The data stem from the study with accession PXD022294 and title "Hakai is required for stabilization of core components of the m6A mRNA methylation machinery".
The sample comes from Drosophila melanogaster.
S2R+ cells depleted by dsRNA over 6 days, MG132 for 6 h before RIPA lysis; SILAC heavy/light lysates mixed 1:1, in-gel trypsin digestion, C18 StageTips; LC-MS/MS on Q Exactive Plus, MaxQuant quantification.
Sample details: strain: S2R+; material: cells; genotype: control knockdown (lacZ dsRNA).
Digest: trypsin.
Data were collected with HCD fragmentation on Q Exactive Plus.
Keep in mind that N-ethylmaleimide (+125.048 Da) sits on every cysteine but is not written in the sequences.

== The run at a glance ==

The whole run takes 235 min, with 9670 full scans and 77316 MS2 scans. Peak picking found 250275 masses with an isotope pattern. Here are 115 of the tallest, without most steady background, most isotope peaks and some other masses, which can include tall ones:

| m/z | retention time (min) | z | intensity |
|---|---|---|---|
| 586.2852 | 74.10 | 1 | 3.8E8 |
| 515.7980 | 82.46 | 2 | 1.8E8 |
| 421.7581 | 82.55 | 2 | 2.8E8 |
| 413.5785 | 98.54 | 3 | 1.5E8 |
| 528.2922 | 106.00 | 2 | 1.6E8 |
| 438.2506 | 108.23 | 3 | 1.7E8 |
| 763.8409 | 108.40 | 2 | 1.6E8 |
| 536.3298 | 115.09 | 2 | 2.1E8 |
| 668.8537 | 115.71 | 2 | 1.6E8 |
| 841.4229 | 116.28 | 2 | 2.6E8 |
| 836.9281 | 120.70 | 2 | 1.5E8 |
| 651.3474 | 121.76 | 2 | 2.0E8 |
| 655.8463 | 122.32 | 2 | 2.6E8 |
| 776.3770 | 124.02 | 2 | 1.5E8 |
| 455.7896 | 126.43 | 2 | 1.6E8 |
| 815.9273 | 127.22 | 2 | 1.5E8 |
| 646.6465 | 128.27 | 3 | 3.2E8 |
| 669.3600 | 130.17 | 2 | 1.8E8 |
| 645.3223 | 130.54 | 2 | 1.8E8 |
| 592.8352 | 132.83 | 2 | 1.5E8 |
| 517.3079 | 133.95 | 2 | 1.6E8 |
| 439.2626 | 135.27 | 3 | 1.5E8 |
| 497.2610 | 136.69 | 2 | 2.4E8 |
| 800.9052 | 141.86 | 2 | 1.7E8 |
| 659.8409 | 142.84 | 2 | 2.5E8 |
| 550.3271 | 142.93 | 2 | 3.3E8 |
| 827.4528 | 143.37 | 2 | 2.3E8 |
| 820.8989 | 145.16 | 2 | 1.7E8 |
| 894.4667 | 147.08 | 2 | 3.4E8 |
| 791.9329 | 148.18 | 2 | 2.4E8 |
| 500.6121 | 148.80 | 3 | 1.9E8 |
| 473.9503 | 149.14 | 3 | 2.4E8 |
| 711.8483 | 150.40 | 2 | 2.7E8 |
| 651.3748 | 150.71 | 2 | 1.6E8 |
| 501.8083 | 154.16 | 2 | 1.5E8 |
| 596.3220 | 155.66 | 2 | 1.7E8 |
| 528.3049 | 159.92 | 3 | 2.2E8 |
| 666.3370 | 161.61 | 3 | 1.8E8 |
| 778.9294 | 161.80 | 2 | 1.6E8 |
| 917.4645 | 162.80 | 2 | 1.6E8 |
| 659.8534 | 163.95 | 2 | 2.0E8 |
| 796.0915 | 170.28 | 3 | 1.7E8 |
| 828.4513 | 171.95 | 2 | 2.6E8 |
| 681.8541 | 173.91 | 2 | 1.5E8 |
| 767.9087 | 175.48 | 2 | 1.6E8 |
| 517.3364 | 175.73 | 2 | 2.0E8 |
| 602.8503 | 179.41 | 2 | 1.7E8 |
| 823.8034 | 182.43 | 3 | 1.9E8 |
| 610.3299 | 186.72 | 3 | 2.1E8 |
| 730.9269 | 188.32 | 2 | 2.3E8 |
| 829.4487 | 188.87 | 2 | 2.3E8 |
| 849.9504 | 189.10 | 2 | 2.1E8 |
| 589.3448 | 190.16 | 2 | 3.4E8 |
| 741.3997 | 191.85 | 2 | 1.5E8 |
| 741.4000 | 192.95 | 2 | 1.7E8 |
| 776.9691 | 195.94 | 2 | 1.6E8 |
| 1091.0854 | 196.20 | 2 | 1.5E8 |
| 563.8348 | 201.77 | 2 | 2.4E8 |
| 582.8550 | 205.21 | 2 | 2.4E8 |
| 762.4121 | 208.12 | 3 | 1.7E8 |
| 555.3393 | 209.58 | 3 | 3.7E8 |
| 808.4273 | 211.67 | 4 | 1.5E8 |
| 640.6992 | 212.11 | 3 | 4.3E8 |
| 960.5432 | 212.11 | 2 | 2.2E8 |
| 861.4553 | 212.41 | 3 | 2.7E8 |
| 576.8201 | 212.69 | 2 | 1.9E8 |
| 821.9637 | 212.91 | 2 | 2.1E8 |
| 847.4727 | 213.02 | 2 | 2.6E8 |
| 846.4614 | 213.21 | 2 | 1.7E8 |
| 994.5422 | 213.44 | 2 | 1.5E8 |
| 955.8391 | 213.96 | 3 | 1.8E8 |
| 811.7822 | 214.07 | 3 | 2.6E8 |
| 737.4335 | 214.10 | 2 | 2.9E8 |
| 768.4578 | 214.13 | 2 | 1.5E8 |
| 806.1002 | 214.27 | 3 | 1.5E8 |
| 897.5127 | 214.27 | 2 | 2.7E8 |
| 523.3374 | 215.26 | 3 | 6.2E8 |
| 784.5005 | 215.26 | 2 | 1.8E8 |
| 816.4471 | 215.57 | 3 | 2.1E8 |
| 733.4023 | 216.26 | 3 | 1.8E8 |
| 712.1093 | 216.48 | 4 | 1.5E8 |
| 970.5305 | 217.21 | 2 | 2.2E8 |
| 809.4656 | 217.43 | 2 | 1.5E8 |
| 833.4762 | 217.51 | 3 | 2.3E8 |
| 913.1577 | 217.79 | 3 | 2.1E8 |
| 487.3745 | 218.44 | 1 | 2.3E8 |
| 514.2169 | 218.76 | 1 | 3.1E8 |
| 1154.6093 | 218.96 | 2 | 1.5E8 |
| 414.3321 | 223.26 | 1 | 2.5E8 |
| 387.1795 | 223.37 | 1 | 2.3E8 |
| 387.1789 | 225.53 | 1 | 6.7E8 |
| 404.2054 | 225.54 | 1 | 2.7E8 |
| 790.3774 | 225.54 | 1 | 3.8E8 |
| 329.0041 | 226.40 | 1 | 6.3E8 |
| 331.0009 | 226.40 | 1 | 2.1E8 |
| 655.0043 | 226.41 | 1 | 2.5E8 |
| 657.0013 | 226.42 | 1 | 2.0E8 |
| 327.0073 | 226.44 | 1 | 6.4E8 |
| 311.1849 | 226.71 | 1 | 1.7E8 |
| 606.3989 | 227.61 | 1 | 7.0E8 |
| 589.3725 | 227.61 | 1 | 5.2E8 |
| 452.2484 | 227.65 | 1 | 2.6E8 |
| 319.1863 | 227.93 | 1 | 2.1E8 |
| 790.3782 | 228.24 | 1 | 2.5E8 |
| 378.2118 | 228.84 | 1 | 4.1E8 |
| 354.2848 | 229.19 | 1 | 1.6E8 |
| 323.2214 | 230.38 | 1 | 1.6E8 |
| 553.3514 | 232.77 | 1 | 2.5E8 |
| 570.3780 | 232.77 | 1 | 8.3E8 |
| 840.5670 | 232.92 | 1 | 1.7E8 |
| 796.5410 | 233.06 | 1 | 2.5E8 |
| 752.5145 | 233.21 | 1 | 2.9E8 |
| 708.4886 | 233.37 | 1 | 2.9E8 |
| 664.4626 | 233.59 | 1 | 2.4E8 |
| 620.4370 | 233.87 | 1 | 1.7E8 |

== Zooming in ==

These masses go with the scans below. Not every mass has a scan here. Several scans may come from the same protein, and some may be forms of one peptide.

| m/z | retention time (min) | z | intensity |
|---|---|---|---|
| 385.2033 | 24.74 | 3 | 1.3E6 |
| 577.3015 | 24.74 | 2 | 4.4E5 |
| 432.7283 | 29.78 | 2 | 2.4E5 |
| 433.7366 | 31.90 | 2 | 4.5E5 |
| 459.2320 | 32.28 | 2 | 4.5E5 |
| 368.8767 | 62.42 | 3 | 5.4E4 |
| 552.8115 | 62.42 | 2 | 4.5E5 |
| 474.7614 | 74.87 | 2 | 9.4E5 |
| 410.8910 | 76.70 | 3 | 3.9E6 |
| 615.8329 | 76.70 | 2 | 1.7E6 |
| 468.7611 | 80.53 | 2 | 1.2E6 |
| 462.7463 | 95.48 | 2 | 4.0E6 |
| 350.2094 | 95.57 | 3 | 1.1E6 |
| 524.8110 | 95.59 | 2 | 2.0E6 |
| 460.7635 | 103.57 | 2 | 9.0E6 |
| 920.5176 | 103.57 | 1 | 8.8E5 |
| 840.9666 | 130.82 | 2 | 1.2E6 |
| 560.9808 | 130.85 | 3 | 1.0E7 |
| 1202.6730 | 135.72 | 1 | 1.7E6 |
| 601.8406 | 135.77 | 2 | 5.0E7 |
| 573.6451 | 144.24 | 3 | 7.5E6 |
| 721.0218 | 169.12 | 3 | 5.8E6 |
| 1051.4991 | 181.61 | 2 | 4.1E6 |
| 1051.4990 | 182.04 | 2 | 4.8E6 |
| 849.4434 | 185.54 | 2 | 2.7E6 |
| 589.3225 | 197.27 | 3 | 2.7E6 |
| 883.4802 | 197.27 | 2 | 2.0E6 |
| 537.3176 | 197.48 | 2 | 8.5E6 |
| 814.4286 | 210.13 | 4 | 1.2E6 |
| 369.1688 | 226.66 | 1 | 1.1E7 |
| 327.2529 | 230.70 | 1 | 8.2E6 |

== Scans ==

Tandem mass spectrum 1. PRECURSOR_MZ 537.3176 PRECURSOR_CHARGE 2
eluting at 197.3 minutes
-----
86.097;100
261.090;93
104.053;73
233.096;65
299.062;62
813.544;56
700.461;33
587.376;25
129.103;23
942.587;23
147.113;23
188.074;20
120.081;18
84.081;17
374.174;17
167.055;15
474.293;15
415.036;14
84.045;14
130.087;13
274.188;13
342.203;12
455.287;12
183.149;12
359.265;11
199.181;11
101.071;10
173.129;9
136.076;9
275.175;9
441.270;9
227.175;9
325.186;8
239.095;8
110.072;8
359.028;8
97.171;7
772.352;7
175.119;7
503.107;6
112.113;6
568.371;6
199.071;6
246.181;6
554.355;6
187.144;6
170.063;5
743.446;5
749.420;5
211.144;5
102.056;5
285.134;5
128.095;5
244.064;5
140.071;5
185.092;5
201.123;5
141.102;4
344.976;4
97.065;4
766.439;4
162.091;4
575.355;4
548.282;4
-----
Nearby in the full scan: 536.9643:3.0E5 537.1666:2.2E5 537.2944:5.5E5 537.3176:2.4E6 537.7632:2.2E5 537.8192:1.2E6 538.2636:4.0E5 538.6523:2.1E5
Best match: MELLIDLVK
Match probability: 99%
Protein: Enhancer of mRNA-decapping protein 4 homolog (Ge-1, Q9VKK1)
Peak labels: 147.113 -> y1; 246.181 -> y2; 359.265 -> y3; 474.293 -> y4; 587.376 -> y5; 700.461 -> y6; 813.544 -> y7; 942.587 -> y8; 261.090 -> b2; 374.174 -> b3; 129.103 -> y1-H2O; 130.087 -> y1-NH3; 233.096 -> a2; 199.181 -> internal LL-CO; 227.175 -> internal LL; 342.203 -> internal LID; 441.270 -> internal IDLV; 455.287 -> internal LLID; 84.045 -> immonium E-H2O; 84.081 -> immonium K-NH3; 86.097 -> immonium L/I; 102.056 -> immonium E; 104.053 -> immonium M

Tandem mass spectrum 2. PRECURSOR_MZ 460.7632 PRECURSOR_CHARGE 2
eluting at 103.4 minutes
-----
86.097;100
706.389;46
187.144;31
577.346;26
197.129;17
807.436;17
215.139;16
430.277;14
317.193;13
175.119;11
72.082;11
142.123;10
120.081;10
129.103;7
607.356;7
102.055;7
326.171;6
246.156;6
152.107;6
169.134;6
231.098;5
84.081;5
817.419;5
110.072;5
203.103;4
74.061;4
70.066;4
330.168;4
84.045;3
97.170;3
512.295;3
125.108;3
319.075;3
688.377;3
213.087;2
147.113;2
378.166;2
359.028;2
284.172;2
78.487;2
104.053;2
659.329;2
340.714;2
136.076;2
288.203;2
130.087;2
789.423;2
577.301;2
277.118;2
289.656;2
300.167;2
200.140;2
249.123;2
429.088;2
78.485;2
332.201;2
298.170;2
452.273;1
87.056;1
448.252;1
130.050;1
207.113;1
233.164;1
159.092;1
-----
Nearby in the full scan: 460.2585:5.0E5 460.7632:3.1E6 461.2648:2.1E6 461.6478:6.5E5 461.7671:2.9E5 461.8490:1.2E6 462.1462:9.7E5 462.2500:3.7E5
Best match: LTEFLAAR
Match probability: 99%
Protein: Enhancer of mRNA-decapping protein 4 homolog (Ge-1, Q9VKK1)
Peak labels: 175.119 -> y1; 246.156 -> y2; 317.193 -> y3; 430.277 -> y4; 577.346 -> y5; 706.389 -> y6; 807.436 -> y7; 215.139 -> b2; 300.167 -> y3-NH3; 688.377 -> y6-H2O; 789.423 -> y7-H2O; 197.129 -> b2-H2O; 326.171 -> b3-H2O; 187.144 -> a2; 203.103 -> internal TE-CO; 213.087 -> internal TE-H2O; 231.098 -> internal TE; 249.123 -> internal EF-CO; 277.118 -> internal EF; 378.166 -> internal TEF; 74.061 -> immonium T; 84.045 -> immonium E-H2O; 86.097 -> immonium L/I; 102.055 -> immonium E; 120.081 -> immonium F

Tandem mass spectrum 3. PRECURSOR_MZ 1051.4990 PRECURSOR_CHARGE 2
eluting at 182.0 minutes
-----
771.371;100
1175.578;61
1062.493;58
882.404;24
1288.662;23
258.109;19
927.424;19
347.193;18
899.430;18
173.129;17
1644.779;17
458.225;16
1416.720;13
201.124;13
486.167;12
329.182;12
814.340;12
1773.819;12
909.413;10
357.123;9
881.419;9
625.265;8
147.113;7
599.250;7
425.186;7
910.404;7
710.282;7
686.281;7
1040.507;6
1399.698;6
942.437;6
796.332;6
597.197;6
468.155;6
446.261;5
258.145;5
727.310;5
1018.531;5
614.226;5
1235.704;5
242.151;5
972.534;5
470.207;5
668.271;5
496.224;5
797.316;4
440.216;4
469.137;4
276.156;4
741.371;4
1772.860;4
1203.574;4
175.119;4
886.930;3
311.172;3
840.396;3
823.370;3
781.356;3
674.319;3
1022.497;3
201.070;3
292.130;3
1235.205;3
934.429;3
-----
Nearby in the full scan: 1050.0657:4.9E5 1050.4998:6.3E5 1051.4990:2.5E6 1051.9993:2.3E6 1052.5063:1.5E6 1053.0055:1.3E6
Best match: SLQECQIIYQPCVAEK
Match probability: 99%
Protein: Enhancer of mRNA-decapping protein 4 homolog (Ge-1, Q9VKK1)
Peak labels: 147.113 -> y1; 276.156 -> y2; 347.193 -> y3; 446.261 -> y4; 674.319 -> y5; 771.371 -> y6; 899.430 -> y7; 1062.493 -> y8; 1175.578 -> y9; 1288.662 -> y10; 1416.720 -> y11; 1644.779 -> y12; 1773.819 -> y13; 201.124 -> b2; 329.182 -> b3; 458.225 -> b4; 686.281 -> b5; 814.340 -> b6; 927.424 -> b7; 1040.507 -> b8; 1203.574 -> b9; 258.145 -> y2-H2O; 881.419 -> y7-H2O; 882.404 -> y7-NH3; 1399.698 -> y11-NH3; 942.437 -> y14-H2O(2+); 311.172 -> b3-H2O; 440.216 -> b4-H2O; 668.271 -> b5-H2O; 796.332 -> b6-H2O; 797.316 -> b6-NH3; 909.413 -> b7-H2O; 910.404 -> b7-NH3; 1022.497 -> b8-H2O; 173.129 -> a2; 242.151 -> internal LQ; 258.109 -> internal QE; 292.130 -> internal YQ; 357.123 -> internal CQ; 425.186 -> internal PCV; 468.155 -> internal QEC-H2O; 470.207 -> internal CQI; 486.167 -> internal QEC; 496.224 -> internal PCVA; 599.250 -> internal LQEC; 614.226 -> internal QECQ; 625.265 -> internal PCVAE

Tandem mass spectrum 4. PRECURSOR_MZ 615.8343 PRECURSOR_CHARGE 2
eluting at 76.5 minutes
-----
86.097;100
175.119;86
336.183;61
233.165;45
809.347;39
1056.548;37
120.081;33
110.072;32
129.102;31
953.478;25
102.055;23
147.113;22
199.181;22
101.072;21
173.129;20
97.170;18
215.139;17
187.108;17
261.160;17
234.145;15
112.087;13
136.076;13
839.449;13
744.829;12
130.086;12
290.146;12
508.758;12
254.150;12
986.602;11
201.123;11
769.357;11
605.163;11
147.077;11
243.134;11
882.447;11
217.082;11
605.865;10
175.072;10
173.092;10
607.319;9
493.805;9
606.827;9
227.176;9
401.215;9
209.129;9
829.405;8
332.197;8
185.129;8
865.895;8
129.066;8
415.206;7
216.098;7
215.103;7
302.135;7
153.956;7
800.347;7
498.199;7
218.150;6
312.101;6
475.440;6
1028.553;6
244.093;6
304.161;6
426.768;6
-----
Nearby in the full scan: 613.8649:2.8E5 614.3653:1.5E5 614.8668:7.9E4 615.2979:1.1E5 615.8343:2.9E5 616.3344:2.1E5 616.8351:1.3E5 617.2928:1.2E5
Best match: FIAIDRNPER
Match probability: 99%
Protein: Enhancer of mRNA-decapping protein 4 homolog (Ge-1, Q9VKK1)
Peak labels: 175.119 -> y1; 304.161 -> y2; 401.215 -> y3; 336.183 -> y5(2+); 261.160 -> b2; 332.197 -> b3; 1056.548 -> b9; 769.357 -> y6-NH3; 882.447 -> y7-NH3; 953.478 -> y8-NH3; 233.165 -> a2; 1028.553 -> a9; 606.827 -> p-H2O(2+); 607.319 -> p-NH3(2+); 185.129 -> internal IA; 86.097 -> immonium L/I; 102.055 -> immonium E; 112.087 -> immonium R-NH3; 120.081 -> immonium F

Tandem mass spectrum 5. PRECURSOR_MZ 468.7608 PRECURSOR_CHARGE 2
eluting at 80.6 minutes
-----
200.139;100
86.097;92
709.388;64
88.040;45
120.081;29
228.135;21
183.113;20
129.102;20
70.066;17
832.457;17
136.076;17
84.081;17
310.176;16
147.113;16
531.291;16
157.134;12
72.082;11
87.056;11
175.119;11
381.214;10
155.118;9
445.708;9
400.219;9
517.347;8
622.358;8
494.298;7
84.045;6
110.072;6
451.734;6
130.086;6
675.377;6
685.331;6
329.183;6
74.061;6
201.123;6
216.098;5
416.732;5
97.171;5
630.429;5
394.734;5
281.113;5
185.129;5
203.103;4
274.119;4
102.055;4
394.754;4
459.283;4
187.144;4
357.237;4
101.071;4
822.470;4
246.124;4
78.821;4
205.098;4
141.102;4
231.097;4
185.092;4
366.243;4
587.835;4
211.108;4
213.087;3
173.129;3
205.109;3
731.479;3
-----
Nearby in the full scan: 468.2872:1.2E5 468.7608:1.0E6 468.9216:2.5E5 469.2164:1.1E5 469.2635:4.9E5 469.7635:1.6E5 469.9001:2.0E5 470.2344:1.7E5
Best match: NLSQLAYK
Match probability: 99%
Protein: Enhancer of mRNA-decapping protein 4 homolog (Ge-1, Q9VKK1)
Peak labels: 147.113 -> y1; 310.176 -> y2; 381.214 -> y3; 494.298 -> y4; 622.358 -> y5; 709.388 -> y6; 822.470 -> y7; 228.135 -> b2; 129.102 -> y1-H2O; 130.086 -> y1-NH3; 211.108 -> b2-NH3; 87.056 -> a1; 200.139 -> a2; 157.134 -> internal LA-CO; 173.129 -> internal LS-CO; 183.113 -> internal LS-H2O; 185.129 -> internal LA; 201.123 -> internal LS; 216.098 -> internal SQ; 329.183 -> internal LSQ; 400.219 -> internal SQLA; 84.045 -> immonium Q-NH3; 84.081 -> immonium K-NH3; 86.097 -> immonium L/I; 101.071 -> immonium Q; 136.076 -> immonium Y

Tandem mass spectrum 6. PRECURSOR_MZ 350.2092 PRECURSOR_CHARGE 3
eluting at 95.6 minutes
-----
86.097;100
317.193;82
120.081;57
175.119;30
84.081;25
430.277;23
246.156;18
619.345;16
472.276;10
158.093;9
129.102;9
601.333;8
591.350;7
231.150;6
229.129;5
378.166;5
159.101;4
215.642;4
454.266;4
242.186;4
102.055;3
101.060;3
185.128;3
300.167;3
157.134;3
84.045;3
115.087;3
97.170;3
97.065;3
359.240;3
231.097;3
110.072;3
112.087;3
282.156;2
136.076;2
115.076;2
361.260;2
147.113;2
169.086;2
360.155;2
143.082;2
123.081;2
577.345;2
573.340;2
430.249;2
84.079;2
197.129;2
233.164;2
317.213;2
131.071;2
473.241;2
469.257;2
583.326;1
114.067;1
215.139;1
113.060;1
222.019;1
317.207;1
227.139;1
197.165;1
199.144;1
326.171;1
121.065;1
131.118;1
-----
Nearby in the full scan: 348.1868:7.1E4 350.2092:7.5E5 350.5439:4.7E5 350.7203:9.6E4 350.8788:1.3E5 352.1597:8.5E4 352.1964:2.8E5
Compared with scan 2, this peptide measures about 128.09 Da heavier. Shared peaks include scan 2's y1, y2, y3, y4 and y5.
Best match: KLTEFLAAR
Match probability: 99%
Protein: Enhancer of mRNA-decapping protein 4 homolog (Ge-1, Q9VKK1)
Peak labels: 175.119 -> y1; 246.156 -> y2; 317.193 -> y3; 159.101 -> y3(2+); 430.277 -> y4; 215.642 -> y4(2+); 577.345 -> y5; 242.186 -> b2; 472.276 -> b4; 619.345 -> b5; 158.093 -> y1-NH3; 229.129 -> y2-NH3; 300.167 -> y3-NH3; 454.266 -> b4-H2O; 601.333 -> b5-H2O; 591.350 -> a5; 115.087 -> internal AA-CO; 143.082 -> internal AA; 157.134 -> internal LA-CO; 185.128 -> internal LA; 197.129 -> internal LT-H2O; 215.139 -> internal LT; 231.097 -> internal TE; 360.155 -> internal TEF-H2O; 378.166 -> internal TEF; 84.045 -> immonium E-H2O; 84.081 -> immonium K-NH3; 86.097 -> immonium L/I; 102.055 -> immonium E; 112.087 -> immonium R-NH3; 120.081 -> immonium F

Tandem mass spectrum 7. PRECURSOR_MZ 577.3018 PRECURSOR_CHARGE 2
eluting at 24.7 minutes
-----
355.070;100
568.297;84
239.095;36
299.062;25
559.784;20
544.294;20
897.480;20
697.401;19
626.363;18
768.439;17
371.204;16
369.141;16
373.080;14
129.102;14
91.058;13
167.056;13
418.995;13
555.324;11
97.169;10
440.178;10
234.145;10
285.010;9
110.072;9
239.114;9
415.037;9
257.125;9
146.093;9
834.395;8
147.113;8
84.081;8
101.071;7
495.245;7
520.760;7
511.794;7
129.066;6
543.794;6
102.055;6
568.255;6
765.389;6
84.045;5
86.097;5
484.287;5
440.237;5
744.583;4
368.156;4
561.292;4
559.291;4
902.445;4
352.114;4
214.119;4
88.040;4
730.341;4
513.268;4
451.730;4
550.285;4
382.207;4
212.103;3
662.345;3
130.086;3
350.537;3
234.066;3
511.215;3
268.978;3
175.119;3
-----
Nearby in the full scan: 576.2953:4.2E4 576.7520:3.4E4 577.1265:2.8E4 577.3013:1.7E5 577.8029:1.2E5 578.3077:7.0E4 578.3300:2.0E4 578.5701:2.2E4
Best match: QQEAAAALHSK
Match probability: 99%
Protein: Enhancer of mRNA-decapping protein 4 homolog (Ge-1, Q9VKK1)
Peak labels: 147.113 -> y1; 234.145 -> y2; 371.204 -> y3; 484.287 -> y4; 555.324 -> y5; 626.363 -> y6; 697.401 -> y7; 768.439 -> y8; 897.480 -> y9; 513.268 -> y10(2+); 257.125 -> b2; 129.102 -> y1-H2O; 130.086 -> y1-NH3; 440.237 -> y9-H2O(2+); 239.114 -> b2-H2O; 368.156 -> b3-H2O; 369.141 -> b3-NH3; 440.178 -> b4-NH3; 511.215 -> b5-NH3; 765.389 -> b8-H2O; 902.445 -> b9-H2O; 451.730 -> b9-H2O(2+); 495.245 -> b10-H2O(2+); 101.071 -> a1; 568.297 -> p-H2O(2+); 214.119 -> internal AAA; 84.045 -> immonium E-H2O; 84.081 -> immonium K-NH3; 86.097 -> immonium L/I; 102.055 -> immonium E; 110.072 -> immonium H

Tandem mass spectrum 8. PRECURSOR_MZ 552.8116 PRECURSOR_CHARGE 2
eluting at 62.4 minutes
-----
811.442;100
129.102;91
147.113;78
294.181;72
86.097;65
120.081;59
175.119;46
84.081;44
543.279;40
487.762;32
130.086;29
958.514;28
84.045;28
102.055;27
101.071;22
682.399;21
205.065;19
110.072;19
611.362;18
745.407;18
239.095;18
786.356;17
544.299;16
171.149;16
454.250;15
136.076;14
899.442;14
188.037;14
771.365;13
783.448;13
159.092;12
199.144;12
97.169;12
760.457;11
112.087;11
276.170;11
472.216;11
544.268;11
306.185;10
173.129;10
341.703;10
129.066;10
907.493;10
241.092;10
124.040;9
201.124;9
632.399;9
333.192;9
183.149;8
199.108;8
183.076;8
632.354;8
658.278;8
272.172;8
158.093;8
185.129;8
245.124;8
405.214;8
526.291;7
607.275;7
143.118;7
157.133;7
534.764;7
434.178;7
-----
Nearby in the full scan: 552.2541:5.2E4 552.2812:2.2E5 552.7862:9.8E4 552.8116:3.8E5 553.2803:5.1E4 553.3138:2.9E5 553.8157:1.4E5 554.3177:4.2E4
Best match: RIQNVAEFK
Match probability: 98%
Protein: Enhancer of mRNA-decapping protein 4 homolog (Ge-1, Q9VKK1)
Peak labels: 147.113 -> y1; 294.181 -> y2; 611.362 -> b5; 306.185 -> b5(2+); 682.399 -> b6; 341.703 -> b6(2+); 811.442 -> b7; 958.514 -> b8; 129.102 -> y1-H2O; 130.086 -> y1-NH3; 276.170 -> y2-H2O; 405.214 -> y3-H2O; 333.192 -> b6-NH3(2+); 783.448 -> a7; 544.299 -> p-NH3(2+); 84.045 -> immonium E-H2O; 84.081 -> immonium K-NH3; 86.097 -> immonium L/I; 101.071 -> immonium Q; 102.055 -> immonium E; 112.087 -> immonium R-NH3; 120.081 -> immonium F

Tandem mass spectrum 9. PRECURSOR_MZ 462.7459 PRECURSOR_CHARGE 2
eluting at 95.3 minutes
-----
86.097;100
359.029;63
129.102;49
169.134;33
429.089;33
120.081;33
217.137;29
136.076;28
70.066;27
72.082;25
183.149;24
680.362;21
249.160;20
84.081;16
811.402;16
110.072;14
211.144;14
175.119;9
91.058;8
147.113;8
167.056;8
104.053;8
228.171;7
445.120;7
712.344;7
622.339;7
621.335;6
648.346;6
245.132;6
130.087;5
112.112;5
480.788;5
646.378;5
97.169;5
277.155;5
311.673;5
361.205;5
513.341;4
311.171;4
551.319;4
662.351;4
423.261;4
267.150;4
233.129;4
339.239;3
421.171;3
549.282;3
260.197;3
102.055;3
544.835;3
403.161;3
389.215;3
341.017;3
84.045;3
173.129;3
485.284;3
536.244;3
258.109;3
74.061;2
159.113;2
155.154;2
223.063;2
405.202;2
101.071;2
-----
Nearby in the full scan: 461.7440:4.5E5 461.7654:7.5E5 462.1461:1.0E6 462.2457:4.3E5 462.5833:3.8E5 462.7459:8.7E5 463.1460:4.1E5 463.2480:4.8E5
Best match: LMEQYLK
Match probability: 99%
Protein: Enhancer of mRNA-decapping protein 4 homolog (Ge-1, Q9VKK1)
Peak labels: 147.113 -> y1; 260.197 -> y2; 423.261 -> y3; 551.319 -> y4; 680.362 -> y5; 811.402 -> y6; 245.132 -> b2; 129.102 -> y1-H2O; 130.087 -> y1-NH3; 662.351 -> y5-H2O; 217.137 -> a2; 403.161 -> internal EQY-H2O; 421.171 -> internal EQY; 84.045 -> immonium E-H2O; 84.081 -> immonium K-NH3; 86.097 -> immonium L/I; 101.071 -> immonium Q; 102.055 -> immonium E; 104.053 -> immonium M; 136.076 -> immonium Y

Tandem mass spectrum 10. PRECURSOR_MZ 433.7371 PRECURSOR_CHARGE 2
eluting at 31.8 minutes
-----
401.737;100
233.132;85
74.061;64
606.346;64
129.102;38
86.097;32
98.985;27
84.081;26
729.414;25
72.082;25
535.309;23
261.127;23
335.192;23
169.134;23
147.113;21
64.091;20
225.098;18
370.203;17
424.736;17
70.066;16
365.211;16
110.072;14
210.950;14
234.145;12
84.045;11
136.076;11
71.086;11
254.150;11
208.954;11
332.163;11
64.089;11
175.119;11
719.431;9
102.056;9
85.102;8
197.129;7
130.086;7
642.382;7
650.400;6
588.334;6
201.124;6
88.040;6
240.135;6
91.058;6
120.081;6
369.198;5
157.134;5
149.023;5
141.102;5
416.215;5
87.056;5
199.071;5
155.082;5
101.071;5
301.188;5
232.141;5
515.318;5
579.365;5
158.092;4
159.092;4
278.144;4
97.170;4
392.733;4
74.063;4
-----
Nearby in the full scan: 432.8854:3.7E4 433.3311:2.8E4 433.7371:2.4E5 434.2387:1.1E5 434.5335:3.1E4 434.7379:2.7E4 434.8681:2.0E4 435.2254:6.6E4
Best match: M[Oxidation]LATVTSK
Match probability: 99%
Protein: Enhancer of mRNA-decapping protein 4 homolog (Ge-1, Q9VKK1)
Peak labels: 147.113 -> y1; 234.145 -> y2; 335.192 -> y3; 535.309 -> y5; 606.346 -> y6; 719.431 -> y7; 261.127 -> b2; 332.163 -> b3; 129.102 -> y1-H2O; 130.086 -> y1-NH3; 588.334 -> y6-H2O; 197.129 -> b2-CH4SO; 233.132 -> a2; 401.737 -> p-CH4SO(2+); 424.736 -> p-H2O(2+); 72.082 -> immonium V; 74.061 -> immonium T; 84.081 -> immonium K-NH3; 86.097 -> immonium L/I

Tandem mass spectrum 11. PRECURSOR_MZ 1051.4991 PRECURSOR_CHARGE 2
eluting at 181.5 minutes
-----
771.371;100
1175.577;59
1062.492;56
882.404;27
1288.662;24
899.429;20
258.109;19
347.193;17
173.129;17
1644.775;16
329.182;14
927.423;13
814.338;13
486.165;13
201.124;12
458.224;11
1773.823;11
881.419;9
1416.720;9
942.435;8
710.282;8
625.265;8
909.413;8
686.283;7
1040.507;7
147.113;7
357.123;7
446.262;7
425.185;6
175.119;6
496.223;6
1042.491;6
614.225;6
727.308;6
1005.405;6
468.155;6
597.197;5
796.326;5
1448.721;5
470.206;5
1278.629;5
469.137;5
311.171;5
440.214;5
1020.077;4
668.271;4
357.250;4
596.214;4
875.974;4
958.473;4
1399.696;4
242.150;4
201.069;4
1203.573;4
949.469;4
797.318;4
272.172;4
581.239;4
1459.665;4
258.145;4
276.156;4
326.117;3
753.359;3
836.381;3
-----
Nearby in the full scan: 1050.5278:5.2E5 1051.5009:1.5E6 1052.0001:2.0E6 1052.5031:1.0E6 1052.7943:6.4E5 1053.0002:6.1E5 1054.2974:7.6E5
Same precursor as scan 3 and at about the same time. Shared peaks include scan 3's y6, y7, y8, y9, y10, y11, y12 and y13.
Best match: SLQECQIIYQPCVAEK
Match probability: 99%
Protein: Enhancer of mRNA-decapping protein 4 homolog (Ge-1, Q9VKK1)
Peak labels: 147.113 -> y1; 276.156 -> y2; 347.193 -> y3; 446.262 -> y4; 771.371 -> y6; 899.429 -> y7; 1062.492 -> y8; 1175.577 -> y9; 1288.662 -> y10; 1416.720 -> y11; 1644.775 -> y12; 1773.823 -> y13; 201.124 -> b2; 329.182 -> b3; 458.224 -> b4; 686.283 -> b5; 814.338 -> b6; 927.423 -> b7; 1040.507 -> b8; 1203.573 -> b9; 258.145 -> y2-H2O; 753.359 -> y6-H2O; 881.419 -> y7-H2O; 882.404 -> y7-NH3; 1399.696 -> y11-NH3; 942.435 -> y14-H2O(2+); 311.171 -> b3-H2O; 440.214 -> b4-H2O; 668.271 -> b5-H2O; 796.326 -> b6-H2O; 797.318 -> b6-NH3; 909.413 -> b7-H2O; 173.129 -> a2; 1042.491 -> p-H2O(2+); 242.150 -> internal LQ; 258.109 -> internal QE; 326.117 -> internal PC; 357.123 -> internal CQ; 425.185 -> internal PCV; 468.155 -> internal QEC-H2O; 470.206 -> internal CQI; 486.165 -> internal QEC; 496.223 -> internal PCVA; 614.225 -> internal QECQ; 625.265 -> internal PCVAE

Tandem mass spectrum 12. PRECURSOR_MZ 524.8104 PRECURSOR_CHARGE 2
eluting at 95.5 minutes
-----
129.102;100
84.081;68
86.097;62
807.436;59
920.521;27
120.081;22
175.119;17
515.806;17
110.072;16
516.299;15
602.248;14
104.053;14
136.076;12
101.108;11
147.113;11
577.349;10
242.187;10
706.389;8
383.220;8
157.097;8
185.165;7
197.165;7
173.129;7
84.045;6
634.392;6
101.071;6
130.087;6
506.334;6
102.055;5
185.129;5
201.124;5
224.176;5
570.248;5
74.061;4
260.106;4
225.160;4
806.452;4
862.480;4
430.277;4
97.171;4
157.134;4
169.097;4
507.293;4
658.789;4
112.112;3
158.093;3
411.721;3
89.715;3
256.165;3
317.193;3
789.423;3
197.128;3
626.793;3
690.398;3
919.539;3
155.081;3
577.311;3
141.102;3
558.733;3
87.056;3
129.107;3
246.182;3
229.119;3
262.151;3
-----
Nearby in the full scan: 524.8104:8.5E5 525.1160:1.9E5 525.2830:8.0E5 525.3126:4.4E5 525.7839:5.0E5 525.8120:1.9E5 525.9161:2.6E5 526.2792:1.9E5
Same neutral mass as scan 6, at another charge and at about the same time. The peaks in common include scan 6's b2, y1, y3, y4 and y5.
Best match: KLTEFLAAR
Match probability: 99%
Protein: Enhancer of mRNA-decapping protein 4 homolog (Ge-1, Q9VKK1)
Peak labels: 175.119 -> y1; 317.193 -> y3; 430.277 -> y4; 577.349 -> y5; 706.389 -> y6; 807.436 -> y7; 920.521 -> y8; 242.187 -> b2; 158.093 -> y1-NH3; 789.423 -> y7-H2O; 224.176 -> b2-H2O; 225.160 -> b2-NH3; 101.108 -> a1; 515.806 -> p-H2O(2+); 516.299 -> p-NH3(2+); 157.134 -> internal LA-CO; 185.129 -> internal LA; 256.165 -> internal LAA; 74.061 -> immonium T; 84.045 -> immonium E-H2O; 84.081 -> immonium K-NH3; 86.097 -> immonium L/I; 102.055 -> immonium E; 120.081 -> immonium F

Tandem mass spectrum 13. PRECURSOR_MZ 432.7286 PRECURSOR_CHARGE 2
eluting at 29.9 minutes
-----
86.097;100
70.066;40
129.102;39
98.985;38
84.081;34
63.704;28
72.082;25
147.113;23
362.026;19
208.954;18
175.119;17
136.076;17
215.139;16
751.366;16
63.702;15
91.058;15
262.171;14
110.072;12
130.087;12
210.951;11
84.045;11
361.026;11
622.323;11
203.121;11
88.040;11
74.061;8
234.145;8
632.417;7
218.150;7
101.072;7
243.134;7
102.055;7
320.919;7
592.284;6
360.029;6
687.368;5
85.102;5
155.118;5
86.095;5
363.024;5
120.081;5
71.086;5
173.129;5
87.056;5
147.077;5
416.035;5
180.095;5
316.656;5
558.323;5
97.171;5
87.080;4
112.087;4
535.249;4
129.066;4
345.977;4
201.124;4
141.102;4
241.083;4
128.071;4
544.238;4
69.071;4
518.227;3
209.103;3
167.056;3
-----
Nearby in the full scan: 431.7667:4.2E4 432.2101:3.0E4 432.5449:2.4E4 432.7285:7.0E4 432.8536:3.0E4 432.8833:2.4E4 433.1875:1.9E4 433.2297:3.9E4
Best match: IEM[Oxidation]QLSK
Match probability: 75%
Protein: Enhancer of mRNA-decapping protein 4 homolog (Ge-1, Q9VKK1), if the peptide is right
Peak labels: 147.113 -> y1; 234.145 -> y2; 622.323 -> y5; 751.366 -> y6; 243.134 -> b2; 518.227 -> b4; 129.102 -> y1-H2O; 130.087 -> y1-NH3; 558.323 -> y5-CH4SO; 687.368 -> y6-CH4SO; 215.139 -> a2; 84.045 -> immonium E-H2O; 84.081 -> immonium K-NH3; 86.097 -> immonium L/I; 101.072 -> immonium Q; 102.055 -> immonium E

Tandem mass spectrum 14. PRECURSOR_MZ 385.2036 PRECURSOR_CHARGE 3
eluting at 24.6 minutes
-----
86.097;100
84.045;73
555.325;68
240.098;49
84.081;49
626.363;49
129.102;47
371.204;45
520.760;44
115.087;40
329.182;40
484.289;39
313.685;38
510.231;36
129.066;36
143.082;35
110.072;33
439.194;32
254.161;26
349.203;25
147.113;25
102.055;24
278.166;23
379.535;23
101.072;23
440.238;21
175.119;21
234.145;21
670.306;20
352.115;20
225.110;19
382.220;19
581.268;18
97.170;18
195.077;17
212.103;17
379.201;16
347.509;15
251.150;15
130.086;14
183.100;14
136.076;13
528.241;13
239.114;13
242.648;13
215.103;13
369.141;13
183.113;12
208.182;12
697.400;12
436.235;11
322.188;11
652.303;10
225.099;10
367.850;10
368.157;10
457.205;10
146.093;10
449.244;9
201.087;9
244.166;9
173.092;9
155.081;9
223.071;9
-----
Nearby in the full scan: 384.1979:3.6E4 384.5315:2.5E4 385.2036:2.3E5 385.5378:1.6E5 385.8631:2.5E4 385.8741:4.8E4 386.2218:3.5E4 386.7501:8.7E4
Same neutral mass as scan 7, in a different charge state and at about the same time. The peaks in common include scan 7's y1, y2, y3, y4, y5, y6 and y7.
Best match: QQEAAAALHSK
Match probability: 99%
Protein: Enhancer of mRNA-decapping protein 4 homolog (Ge-1, Q9VKK1)
Peak labels: 147.113 -> y1; 234.145 -> y2; 371.204 -> y3; 484.289 -> y4; 242.648 -> y4(2+); 555.325 -> y5; 278.166 -> y5(2+); 626.363 -> y6; 313.685 -> y6(2+); 697.400 -> y7; 349.203 -> y7(2+); 449.244 -> y9(2+); 457.205 -> b4; 528.241 -> b5; 129.102 -> y1-H2O; 130.086 -> y1-NH3; 440.238 -> y9-H2O(2+); 239.114 -> b2-H2O; 240.098 -> b2-NH3; 368.157 -> b3-H2O; 369.141 -> b3-NH3; 439.194 -> b4-H2O; 510.231 -> b5-H2O; 581.268 -> b6-H2O; 652.303 -> b7-H2O; 101.072 -> a1; 379.201 -> p-H2O(3+); 115.087 -> internal AA-CO; 143.082 -> internal AA; 173.092 -> internal EA-CO; 201.087 -> internal EA; 225.099 -> internal HS; 251.150 -> internal LH; 322.188 -> internal ALH; 84.045 -> immonium E-H2O; 84.081 -> immonium K-NH3; 86.097 -> immonium L/I; 102.055 -> immonium E; 110.072 -> immonium H

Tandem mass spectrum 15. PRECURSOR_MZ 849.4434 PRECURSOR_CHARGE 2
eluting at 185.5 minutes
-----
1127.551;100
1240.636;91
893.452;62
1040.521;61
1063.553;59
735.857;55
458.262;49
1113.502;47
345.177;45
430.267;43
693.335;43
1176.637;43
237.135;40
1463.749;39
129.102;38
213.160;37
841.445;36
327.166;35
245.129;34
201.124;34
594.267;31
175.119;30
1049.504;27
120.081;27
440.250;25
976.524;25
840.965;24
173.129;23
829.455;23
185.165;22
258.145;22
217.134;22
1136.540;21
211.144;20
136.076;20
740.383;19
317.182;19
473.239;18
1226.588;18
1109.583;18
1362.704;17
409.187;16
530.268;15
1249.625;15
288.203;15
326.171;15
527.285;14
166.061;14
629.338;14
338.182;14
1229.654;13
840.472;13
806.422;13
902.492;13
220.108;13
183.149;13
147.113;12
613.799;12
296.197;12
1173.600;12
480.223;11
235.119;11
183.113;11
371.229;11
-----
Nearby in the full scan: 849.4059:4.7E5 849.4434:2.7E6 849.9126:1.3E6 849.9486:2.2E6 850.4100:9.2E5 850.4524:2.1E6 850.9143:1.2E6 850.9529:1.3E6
Best match: LSSGILSFSIVNASM[Oxidation]R
Match probability: 90%
Protein: Enhancer of mRNA-decapping protein 4 homolog (Ge-1, Q9VKK1)
Peak labels: 175.119 -> y1; 409.187 -> y3; 480.223 -> y4; 594.267 -> y5; 693.335 -> y6; 806.422 -> y7; 893.452 -> y8; 1040.521 -> y9; 1127.551 -> y10; 1240.636 -> y11; 201.124 -> b2; 345.177 -> b4; 458.262 -> b5; 530.268 -> y5-CH4SO; 629.338 -> y6-CH4SO; 829.455 -> y8-CH4SO; 976.524 -> y9-CH4SO; 1063.553 -> y10-CH4SO; 1176.637 -> y11-CH4SO; 740.383 -> y14-H2O(2+); 183.113 -> b2-H2O; 327.166 -> b4-H2O; 440.250 -> b5-H2O; 173.129 -> a2; 317.182 -> a4; 430.267 -> a5; 185.165 -> internal IV-CO; 213.160 -> internal IV; 258.145 -> internal SGI; 371.229 -> internal SGIL; 120.081 -> immonium F

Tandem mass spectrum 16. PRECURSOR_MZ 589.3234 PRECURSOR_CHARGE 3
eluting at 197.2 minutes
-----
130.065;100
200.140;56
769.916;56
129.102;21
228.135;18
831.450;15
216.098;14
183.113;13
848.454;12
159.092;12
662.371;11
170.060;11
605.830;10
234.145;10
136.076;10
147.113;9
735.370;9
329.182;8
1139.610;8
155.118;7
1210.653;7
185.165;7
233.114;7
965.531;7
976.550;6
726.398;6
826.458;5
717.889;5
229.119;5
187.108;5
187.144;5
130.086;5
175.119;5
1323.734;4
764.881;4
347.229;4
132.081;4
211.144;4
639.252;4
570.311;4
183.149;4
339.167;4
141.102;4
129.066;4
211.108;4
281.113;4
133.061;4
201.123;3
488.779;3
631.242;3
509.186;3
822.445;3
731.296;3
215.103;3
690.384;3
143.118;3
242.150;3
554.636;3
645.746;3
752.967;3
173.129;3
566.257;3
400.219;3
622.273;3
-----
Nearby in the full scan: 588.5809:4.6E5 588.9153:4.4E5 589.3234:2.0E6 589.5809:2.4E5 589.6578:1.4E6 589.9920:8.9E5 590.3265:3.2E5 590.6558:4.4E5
Against scan 5, the neutral mass is about 829.44 Da heavier. The peaks in common include scan 5's b2 and y1. Shifted by that mass: that scan's y2 to 1139.610 (y9 here), y3 to 1210.653 (y10 here), y4 to 1323.734 (y11 here).
Best match: NLSQLAYKIEMQLSK
Match probability: 99%
Protein: Enhancer of mRNA-decapping protein 4 homolog (Ge-1, Q9VKK1)
Peak labels: 147.113 -> y1; 234.145 -> y2; 347.229 -> y3; 735.370 -> y6; 848.454 -> y7; 976.550 -> y8; 488.779 -> y8(2+); 1139.610 -> y9; 570.311 -> y9(2+); 1210.653 -> y10; 605.830 -> y10(2+); 1323.734 -> y11; 662.371 -> y11(2+); 726.398 -> y12(2+); 769.916 -> y13(2+); 826.458 -> y14(2+); 228.135 -> b2; 129.102 -> y1-H2O; 130.086 -> y1-NH3; 717.889 -> y12-NH3(2+); 211.108 -> b2-NH3; 200.140 -> a2; 173.129 -> internal LS-CO; 183.113 -> internal LS-H2O; 201.123 -> internal LS; 216.098 -> internal SQ; 242.150 -> internal QL; 329.182 -> internal LSQ; 400.219 -> internal SQLA; 136.076 -> immonium Y

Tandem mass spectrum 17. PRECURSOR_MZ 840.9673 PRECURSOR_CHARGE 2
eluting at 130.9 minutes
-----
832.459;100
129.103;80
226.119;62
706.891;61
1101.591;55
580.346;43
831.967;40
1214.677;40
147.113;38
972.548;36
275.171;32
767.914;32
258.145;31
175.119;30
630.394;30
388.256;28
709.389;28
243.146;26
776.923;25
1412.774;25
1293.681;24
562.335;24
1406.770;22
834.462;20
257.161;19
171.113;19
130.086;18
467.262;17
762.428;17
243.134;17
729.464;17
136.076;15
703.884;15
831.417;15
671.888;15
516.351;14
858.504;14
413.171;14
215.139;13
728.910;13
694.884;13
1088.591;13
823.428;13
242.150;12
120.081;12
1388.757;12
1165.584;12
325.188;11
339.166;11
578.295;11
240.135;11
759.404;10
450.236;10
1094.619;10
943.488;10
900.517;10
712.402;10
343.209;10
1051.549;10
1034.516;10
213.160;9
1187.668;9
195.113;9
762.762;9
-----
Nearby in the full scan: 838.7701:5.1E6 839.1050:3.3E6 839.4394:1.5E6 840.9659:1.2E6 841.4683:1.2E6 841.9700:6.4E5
Best match: [Gln->pyro-Glu]-QINKLENEVNKLQK
Match probability: 99%
Protein: Enhancer of mRNA-decapping protein 4 homolog (Ge-1, Q9VKK1)
Peak labels: 147.113 -> y1; 275.171 -> y2; 388.256 -> y3; 516.351 -> y4; 630.394 -> y5; 729.464 -> y6; 858.504 -> y7; 972.548 -> y8; 1101.591 -> y9; 1214.677 -> y10; 671.888 -> y11(2+); 728.910 -> y12(2+); 339.166 -> b3; 467.262 -> b4; 580.346 -> b5; 709.389 -> b6; 823.428 -> b7; 1051.549 -> b9; 1165.584 -> b10; 1293.681 -> b11; 1406.770 -> b12; 703.884 -> b12(2+); 767.914 -> b13(2+); 129.103 -> y1-H2O; 130.086 -> y1-NH3; 257.161 -> y2-H2O; 258.145 -> y2-NH3; 450.236 -> b4-NH3; 562.335 -> b5-H2O; 1034.516 -> b9-NH3; 1388.757 -> b12-H2O; 694.884 -> b12-H2O(2+); 759.404 -> b13-NH3(2+); 831.967 -> p-H2O(2+); 832.459 -> p-NH3(2+); 215.139 -> internal LE-CO; 242.150 -> internal LQ; 243.134 -> internal LE; 243.146 -> internal NK

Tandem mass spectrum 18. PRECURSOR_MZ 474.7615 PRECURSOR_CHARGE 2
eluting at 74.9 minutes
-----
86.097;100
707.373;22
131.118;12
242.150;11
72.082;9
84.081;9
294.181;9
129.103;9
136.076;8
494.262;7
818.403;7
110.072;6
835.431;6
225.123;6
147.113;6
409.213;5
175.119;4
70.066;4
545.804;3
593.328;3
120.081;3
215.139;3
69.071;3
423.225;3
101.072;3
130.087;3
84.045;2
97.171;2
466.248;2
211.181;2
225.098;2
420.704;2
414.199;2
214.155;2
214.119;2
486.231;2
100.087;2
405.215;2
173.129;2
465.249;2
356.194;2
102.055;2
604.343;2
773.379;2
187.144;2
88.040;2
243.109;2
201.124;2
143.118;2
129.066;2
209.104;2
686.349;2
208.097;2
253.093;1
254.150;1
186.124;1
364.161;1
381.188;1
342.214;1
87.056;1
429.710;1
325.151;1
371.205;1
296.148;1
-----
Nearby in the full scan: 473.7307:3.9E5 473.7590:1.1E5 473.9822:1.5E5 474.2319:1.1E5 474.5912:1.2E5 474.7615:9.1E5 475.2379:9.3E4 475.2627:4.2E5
Best match: IQNVAEFK
Match probability: 99%
Protein: Enhancer of mRNA-decapping protein 4 homolog (Ge-1, Q9VKK1)
Peak labels: 147.113 -> y1; 294.181 -> y2; 423.225 -> y3; 494.262 -> y4; 593.328 -> y5; 707.373 -> y6; 835.431 -> y7; 242.150 -> b2; 356.194 -> b3; 129.103 -> y1-H2O; 130.087 -> y1-NH3; 405.215 -> y3-H2O; 818.403 -> y7-NH3; 409.213 -> y7-H2O(2+); 225.123 -> b2-NH3; 214.155 -> a2; 466.248 -> p-NH3(2+); 186.124 -> internal NV-CO; 214.119 -> internal NV; 243.109 -> internal QN; 414.199 -> internal NVAE; 72.082 -> immonium V; 84.045 -> immonium E-H2O; 84.081 -> immonium K-NH3; 86.097 -> immonium L/I; 87.056 -> immonium N; 101.072 -> immonium Q; 102.055 -> immonium E; 120.081 -> immonium F

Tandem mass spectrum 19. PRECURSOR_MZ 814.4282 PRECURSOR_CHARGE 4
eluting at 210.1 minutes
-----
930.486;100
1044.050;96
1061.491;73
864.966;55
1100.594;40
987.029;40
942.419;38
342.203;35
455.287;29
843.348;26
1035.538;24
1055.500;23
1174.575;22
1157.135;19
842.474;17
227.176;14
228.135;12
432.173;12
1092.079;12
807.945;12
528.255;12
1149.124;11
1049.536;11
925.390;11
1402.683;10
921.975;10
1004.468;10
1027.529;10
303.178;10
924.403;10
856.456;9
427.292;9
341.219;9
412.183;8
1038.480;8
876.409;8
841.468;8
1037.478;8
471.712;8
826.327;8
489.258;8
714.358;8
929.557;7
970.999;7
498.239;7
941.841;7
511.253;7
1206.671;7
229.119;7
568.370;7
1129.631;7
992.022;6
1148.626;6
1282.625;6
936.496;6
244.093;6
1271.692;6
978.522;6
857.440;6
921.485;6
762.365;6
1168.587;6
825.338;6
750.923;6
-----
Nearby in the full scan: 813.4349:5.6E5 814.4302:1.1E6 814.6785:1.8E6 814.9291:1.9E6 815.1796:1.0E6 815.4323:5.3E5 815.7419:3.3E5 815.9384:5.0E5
Best match: TSENPNAEVLLNLMNNTLIEDREQQKLK
Match probability: 90%
Protein: Enhancer of mRNA-decapping protein 4 homolog (Ge-1, Q9VKK1)
Peak labels: 929.557 -> y7; 750.923 -> y12(2+); 807.945 -> y13(2+); 864.966 -> y14(2+); 930.486 -> y15(2+); 987.029 -> y16(2+); 1044.050 -> y17(2+); 1100.594 -> y18(2+); 1157.135 -> y19(2+); 1206.671 -> y20(2+); 941.841 -> y24(3+); 432.173 -> b4; 843.348 -> b8; 942.419 -> b9; 1055.500 -> b10; 1168.587 -> b11; 1282.625 -> b12; 856.456 -> y14-NH3(2+); 921.485 -> y15-H2O(2+); 921.975 -> y15-NH3(2+); 978.522 -> y16-NH3(2+); 1035.538 -> y17-NH3(2+); 1092.079 -> y18-NH3(2+); 1148.626 -> y19-NH3(2+); 825.338 -> b8-H2O; 826.327 -> b8-NH3; 924.403 -> b9-H2O; 925.390 -> b9-NH3; 1038.480 -> b10-NH3; 227.176 -> internal LL; 228.135 -> internal LN; 229.119 -> internal EV; 244.093 -> internal EN; 341.219 -> internal LLN; 342.203 -> internal EVL; 412.183 -> internal PNAE; 455.287 -> internal EVLL; 511.253 -> internal PNAEV; 1149.124 -> y19-NH3(2+) 13C

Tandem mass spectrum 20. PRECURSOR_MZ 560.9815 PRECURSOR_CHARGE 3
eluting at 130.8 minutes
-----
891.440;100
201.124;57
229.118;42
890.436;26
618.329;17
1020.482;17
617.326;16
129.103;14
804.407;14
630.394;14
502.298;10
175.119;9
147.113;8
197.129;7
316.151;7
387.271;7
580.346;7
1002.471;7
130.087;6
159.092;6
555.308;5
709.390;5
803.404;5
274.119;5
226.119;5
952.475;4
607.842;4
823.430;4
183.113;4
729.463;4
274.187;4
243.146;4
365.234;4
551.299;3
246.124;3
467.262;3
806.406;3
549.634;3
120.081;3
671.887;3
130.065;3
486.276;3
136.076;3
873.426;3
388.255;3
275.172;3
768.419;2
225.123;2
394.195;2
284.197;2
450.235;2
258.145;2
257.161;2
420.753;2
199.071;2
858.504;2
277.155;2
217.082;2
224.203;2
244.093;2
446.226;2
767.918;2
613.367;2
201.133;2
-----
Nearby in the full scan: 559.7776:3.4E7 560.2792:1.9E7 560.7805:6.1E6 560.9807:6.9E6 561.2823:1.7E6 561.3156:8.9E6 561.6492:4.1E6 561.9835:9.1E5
The same neutral mass as scan 17, at another charge and at about the same time. Recurring here: scan 17's b13(2+), y1, y2, y3, y5, y6, y7 and y11(2+).
Best match: [Gln->pyro-Glu]-QINKLENEVNKLQK
Match probability: 99%
Protein: Enhancer of mRNA-decapping protein 4 homolog (Ge-1, Q9VKK1)
Peak labels: 147.113 -> y1; 275.172 -> y2; 388.255 -> y3; 630.394 -> y5; 729.463 -> y6; 365.234 -> y6(2+); 858.504 -> y7; 551.299 -> y9(2+); 607.842 -> y10(2+); 671.887 -> y11(2+); 486.276 -> y12(3+); 225.123 -> b2; 467.262 -> b4; 580.346 -> b5; 709.390 -> b6; 823.430 -> b7; 952.475 -> b8; 767.918 -> b13(2+); 129.103 -> y1-H2O; 130.087 -> y1-NH3; 257.161 -> y2-H2O; 258.145 -> y2-NH3; 613.367 -> y5-NH3; 420.753 -> y7-H2O(2+); 450.235 -> b4-NH3; 806.406 -> b7-NH3; 197.129 -> a2; 555.308 -> p-NH3(3+); 768.419 -> b13(2+) 13C
Further peaks fit a co-eluting peptide: VESWDDLVR, 2+, precursor 559.78. Ions: 175.119 -> y1; 229.118 -> b2; 274.187 -> y2; 316.151 -> b3; 387.271 -> y3; 502.298 -> y4; 617.326 -> y5; 803.404 -> y6; 890.436 -> y7

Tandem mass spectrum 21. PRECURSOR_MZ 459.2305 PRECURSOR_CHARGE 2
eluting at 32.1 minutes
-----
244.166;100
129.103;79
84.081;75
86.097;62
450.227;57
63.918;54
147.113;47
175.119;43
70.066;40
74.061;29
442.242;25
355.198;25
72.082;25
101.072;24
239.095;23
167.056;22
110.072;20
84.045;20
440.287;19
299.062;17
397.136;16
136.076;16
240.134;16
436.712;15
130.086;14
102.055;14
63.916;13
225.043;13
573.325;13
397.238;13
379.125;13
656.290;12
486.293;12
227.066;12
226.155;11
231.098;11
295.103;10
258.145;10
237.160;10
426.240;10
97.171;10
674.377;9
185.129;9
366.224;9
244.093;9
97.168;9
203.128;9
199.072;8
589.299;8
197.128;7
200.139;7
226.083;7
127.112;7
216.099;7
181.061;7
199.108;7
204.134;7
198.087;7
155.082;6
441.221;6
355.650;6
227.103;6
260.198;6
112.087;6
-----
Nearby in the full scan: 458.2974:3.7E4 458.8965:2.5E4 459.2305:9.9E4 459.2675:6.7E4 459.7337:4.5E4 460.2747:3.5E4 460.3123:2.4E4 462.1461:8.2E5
Best match: QDTSLEPK
Match probability: 99%
Protein: Enhancer of mRNA-decapping protein 4 homolog (Ge-1, Q9VKK1)
Peak labels: 147.113 -> y1; 244.166 -> y2; 486.293 -> y4; 573.325 -> y5; 674.377 -> y6; 244.093 -> b2; 129.103 -> y1-H2O; 130.086 -> y1-NH3; 226.155 -> y2-H2O; 355.198 -> y3-H2O; 226.083 -> b2-H2O; 227.066 -> b2-NH3; 656.290 -> b6-H2O; 101.072 -> a1; 216.099 -> a2; 450.227 -> p-H2O(2+); 70.066 -> immonium P; 74.061 -> immonium T; 84.045 -> immonium E-H2O; 84.081 -> immonium K-NH3; 86.097 -> immonium L/I; 102.055 -> immonium E

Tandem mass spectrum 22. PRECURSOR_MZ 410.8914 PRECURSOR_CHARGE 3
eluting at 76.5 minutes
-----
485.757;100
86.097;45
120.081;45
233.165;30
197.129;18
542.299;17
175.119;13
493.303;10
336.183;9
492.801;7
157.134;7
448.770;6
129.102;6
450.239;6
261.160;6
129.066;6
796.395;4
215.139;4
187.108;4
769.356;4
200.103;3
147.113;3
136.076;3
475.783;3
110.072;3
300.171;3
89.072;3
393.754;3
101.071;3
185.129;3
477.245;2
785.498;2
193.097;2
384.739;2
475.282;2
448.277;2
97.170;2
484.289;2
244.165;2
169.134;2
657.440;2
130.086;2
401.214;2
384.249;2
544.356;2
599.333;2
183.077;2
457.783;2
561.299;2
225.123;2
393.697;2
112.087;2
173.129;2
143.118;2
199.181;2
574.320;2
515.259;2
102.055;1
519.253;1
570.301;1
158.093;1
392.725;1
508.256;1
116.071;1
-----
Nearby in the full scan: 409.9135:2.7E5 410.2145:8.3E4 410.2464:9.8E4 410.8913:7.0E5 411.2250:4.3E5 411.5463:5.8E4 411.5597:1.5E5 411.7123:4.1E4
The same neutral mass as scan 4, in a different charge state and at about the same time. Recurring here: scan 4's b2, y1, y3 and y5(2+).
Best match: FIAIDRNPER
Match probability: 99%
Protein: Enhancer of mRNA-decapping protein 4 homolog (Ge-1, Q9VKK1)
Peak labels: 175.119 -> y1; 401.214 -> y3; 515.259 -> y4; 336.183 -> y5(2+); 393.697 -> y6(2+); 450.239 -> y7(2+); 485.757 -> y8(2+); 542.299 -> y9(2+); 261.160 -> b2; 158.093 -> y1-NH3; 769.356 -> y6-NH3; 477.245 -> y8-NH3(2+); 233.165 -> a2; 157.134 -> internal IA-CO; 185.129 -> internal IA; 86.097 -> immonium L/I; 102.055 -> immonium E; 112.087 -> immonium R-NH3; 120.081 -> immonium F

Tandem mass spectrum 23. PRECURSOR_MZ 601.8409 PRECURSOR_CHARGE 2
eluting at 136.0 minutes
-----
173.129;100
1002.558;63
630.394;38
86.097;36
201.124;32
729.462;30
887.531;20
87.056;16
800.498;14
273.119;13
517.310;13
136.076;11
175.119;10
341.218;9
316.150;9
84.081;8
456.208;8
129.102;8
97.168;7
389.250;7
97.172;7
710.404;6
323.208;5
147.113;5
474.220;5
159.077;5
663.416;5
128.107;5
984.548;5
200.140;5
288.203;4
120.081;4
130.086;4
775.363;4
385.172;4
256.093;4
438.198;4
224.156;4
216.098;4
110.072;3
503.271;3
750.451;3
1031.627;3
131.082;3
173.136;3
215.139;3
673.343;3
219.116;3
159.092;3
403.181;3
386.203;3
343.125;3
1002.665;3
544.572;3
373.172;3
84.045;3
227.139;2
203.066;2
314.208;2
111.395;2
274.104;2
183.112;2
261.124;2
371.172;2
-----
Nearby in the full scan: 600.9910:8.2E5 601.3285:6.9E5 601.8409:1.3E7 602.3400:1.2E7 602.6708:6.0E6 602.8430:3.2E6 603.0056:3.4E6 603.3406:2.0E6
Best match: SIDSAVLQTIR
Match probability: 99%
Protein: Enhancer of mRNA-decapping protein 4 homolog (Ge-1, Q9VKK1)
Peak labels: 175.119 -> y1; 288.203 -> y2; 389.250 -> y3; 517.310 -> y4; 630.394 -> y5; 729.462 -> y6; 800.498 -> y7; 887.531 -> y8; 1002.558 -> y9; 201.124 -> b2; 316.150 -> b3; 403.181 -> b4; 474.220 -> b5; 984.548 -> y9-H2O; 183.112 -> b2-H2O; 385.172 -> b4-H2O; 456.208 -> b5-H2O; 173.129 -> a2; 131.082 -> internal SA-CO; 159.077 -> internal SA; 203.066 -> internal DS; 215.139 -> internal TI; 256.093 -> internal DSA-H2O; 274.104 -> internal DSA; 341.218 -> internal VLQ; 373.172 -> internal DSAV; 84.045 -> immonium Q-NH3; 86.097 -> immonium L/I

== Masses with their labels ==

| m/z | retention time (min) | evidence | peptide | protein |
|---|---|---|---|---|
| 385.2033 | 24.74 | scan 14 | QQEAAAALHSK | Ge-1 |
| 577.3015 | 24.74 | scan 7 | QQEAAAALHSK | Ge-1 |
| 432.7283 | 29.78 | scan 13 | IEM[Oxidation]QLSK (uncertain) | Ge-1, if the peptide is right |
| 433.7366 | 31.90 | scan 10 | M[Oxidation]LATVTSK | Ge-1 |
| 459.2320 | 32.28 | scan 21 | QDTSLEPK | Ge-1 |
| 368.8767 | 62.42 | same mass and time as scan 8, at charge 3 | RIQNVAEFK | Ge-1 |
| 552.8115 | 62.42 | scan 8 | RIQNVAEFK | Ge-1 |
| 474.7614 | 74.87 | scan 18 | IQNVAEFK | Ge-1 |
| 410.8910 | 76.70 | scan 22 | FIAIDRNPER | Ge-1 |
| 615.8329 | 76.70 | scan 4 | FIAIDRNPER | Ge-1 |
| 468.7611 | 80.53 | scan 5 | NLSQLAYK | Ge-1 |
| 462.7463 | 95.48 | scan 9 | LMEQYLK | Ge-1 |
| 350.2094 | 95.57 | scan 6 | KLTEFLAAR | Ge-1 |
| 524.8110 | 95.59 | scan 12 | KLTEFLAAR | Ge-1 |
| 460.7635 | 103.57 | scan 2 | LTEFLAAR | Ge-1 |
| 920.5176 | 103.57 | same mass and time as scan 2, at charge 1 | LTEFLAAR | Ge-1 |
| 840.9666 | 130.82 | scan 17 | [Gln->pyro-Glu]-QINKLENEVNKLQK | Ge-1 |
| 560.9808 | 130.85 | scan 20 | [Gln->pyro-Glu]-QINKLENEVNKLQK | Ge-1 |
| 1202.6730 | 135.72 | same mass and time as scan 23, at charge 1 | SIDSAVLQTIR | Ge-1 |
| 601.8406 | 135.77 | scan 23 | SIDSAVLQTIR | Ge-1 |
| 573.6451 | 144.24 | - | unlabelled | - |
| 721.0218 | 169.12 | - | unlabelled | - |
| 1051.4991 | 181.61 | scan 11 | SLQECQIIYQPCVAEK | Ge-1 |
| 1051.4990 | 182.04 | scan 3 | SLQECQIIYQPCVAEK | Ge-1 |
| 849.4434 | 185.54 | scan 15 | LSSGILSFSIVNASM[Oxidation]R | Ge-1 |
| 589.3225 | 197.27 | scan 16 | NLSQLAYKIEMQLSK | Ge-1 |
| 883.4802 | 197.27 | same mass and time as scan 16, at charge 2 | NLSQLAYKIEMQLSK | Ge-1 |
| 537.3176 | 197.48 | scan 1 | MELLIDLVK | Ge-1 |
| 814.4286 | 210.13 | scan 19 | TSENPNAEVLLNLMNNTLIEDREQQKLK | Ge-1 |
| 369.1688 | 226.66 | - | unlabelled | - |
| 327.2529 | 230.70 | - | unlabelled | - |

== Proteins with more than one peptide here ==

- Scans 1, 2, 3, 4, 5, 6, 7, 8, 9, 10, 11, 12, 14, 15, 16, 17, 18, 19, 20, 21, 22 and 23: 17 peptides of Enhancer of mRNA-decapping protein 4 homolog (Ge-1, Q9VKK1). These scans cover residues 472-496, 535-550, 687-733, 742-751, 898-906, 911-965 and 974-982 of its 1354 residues. Scan 13 may belong here too.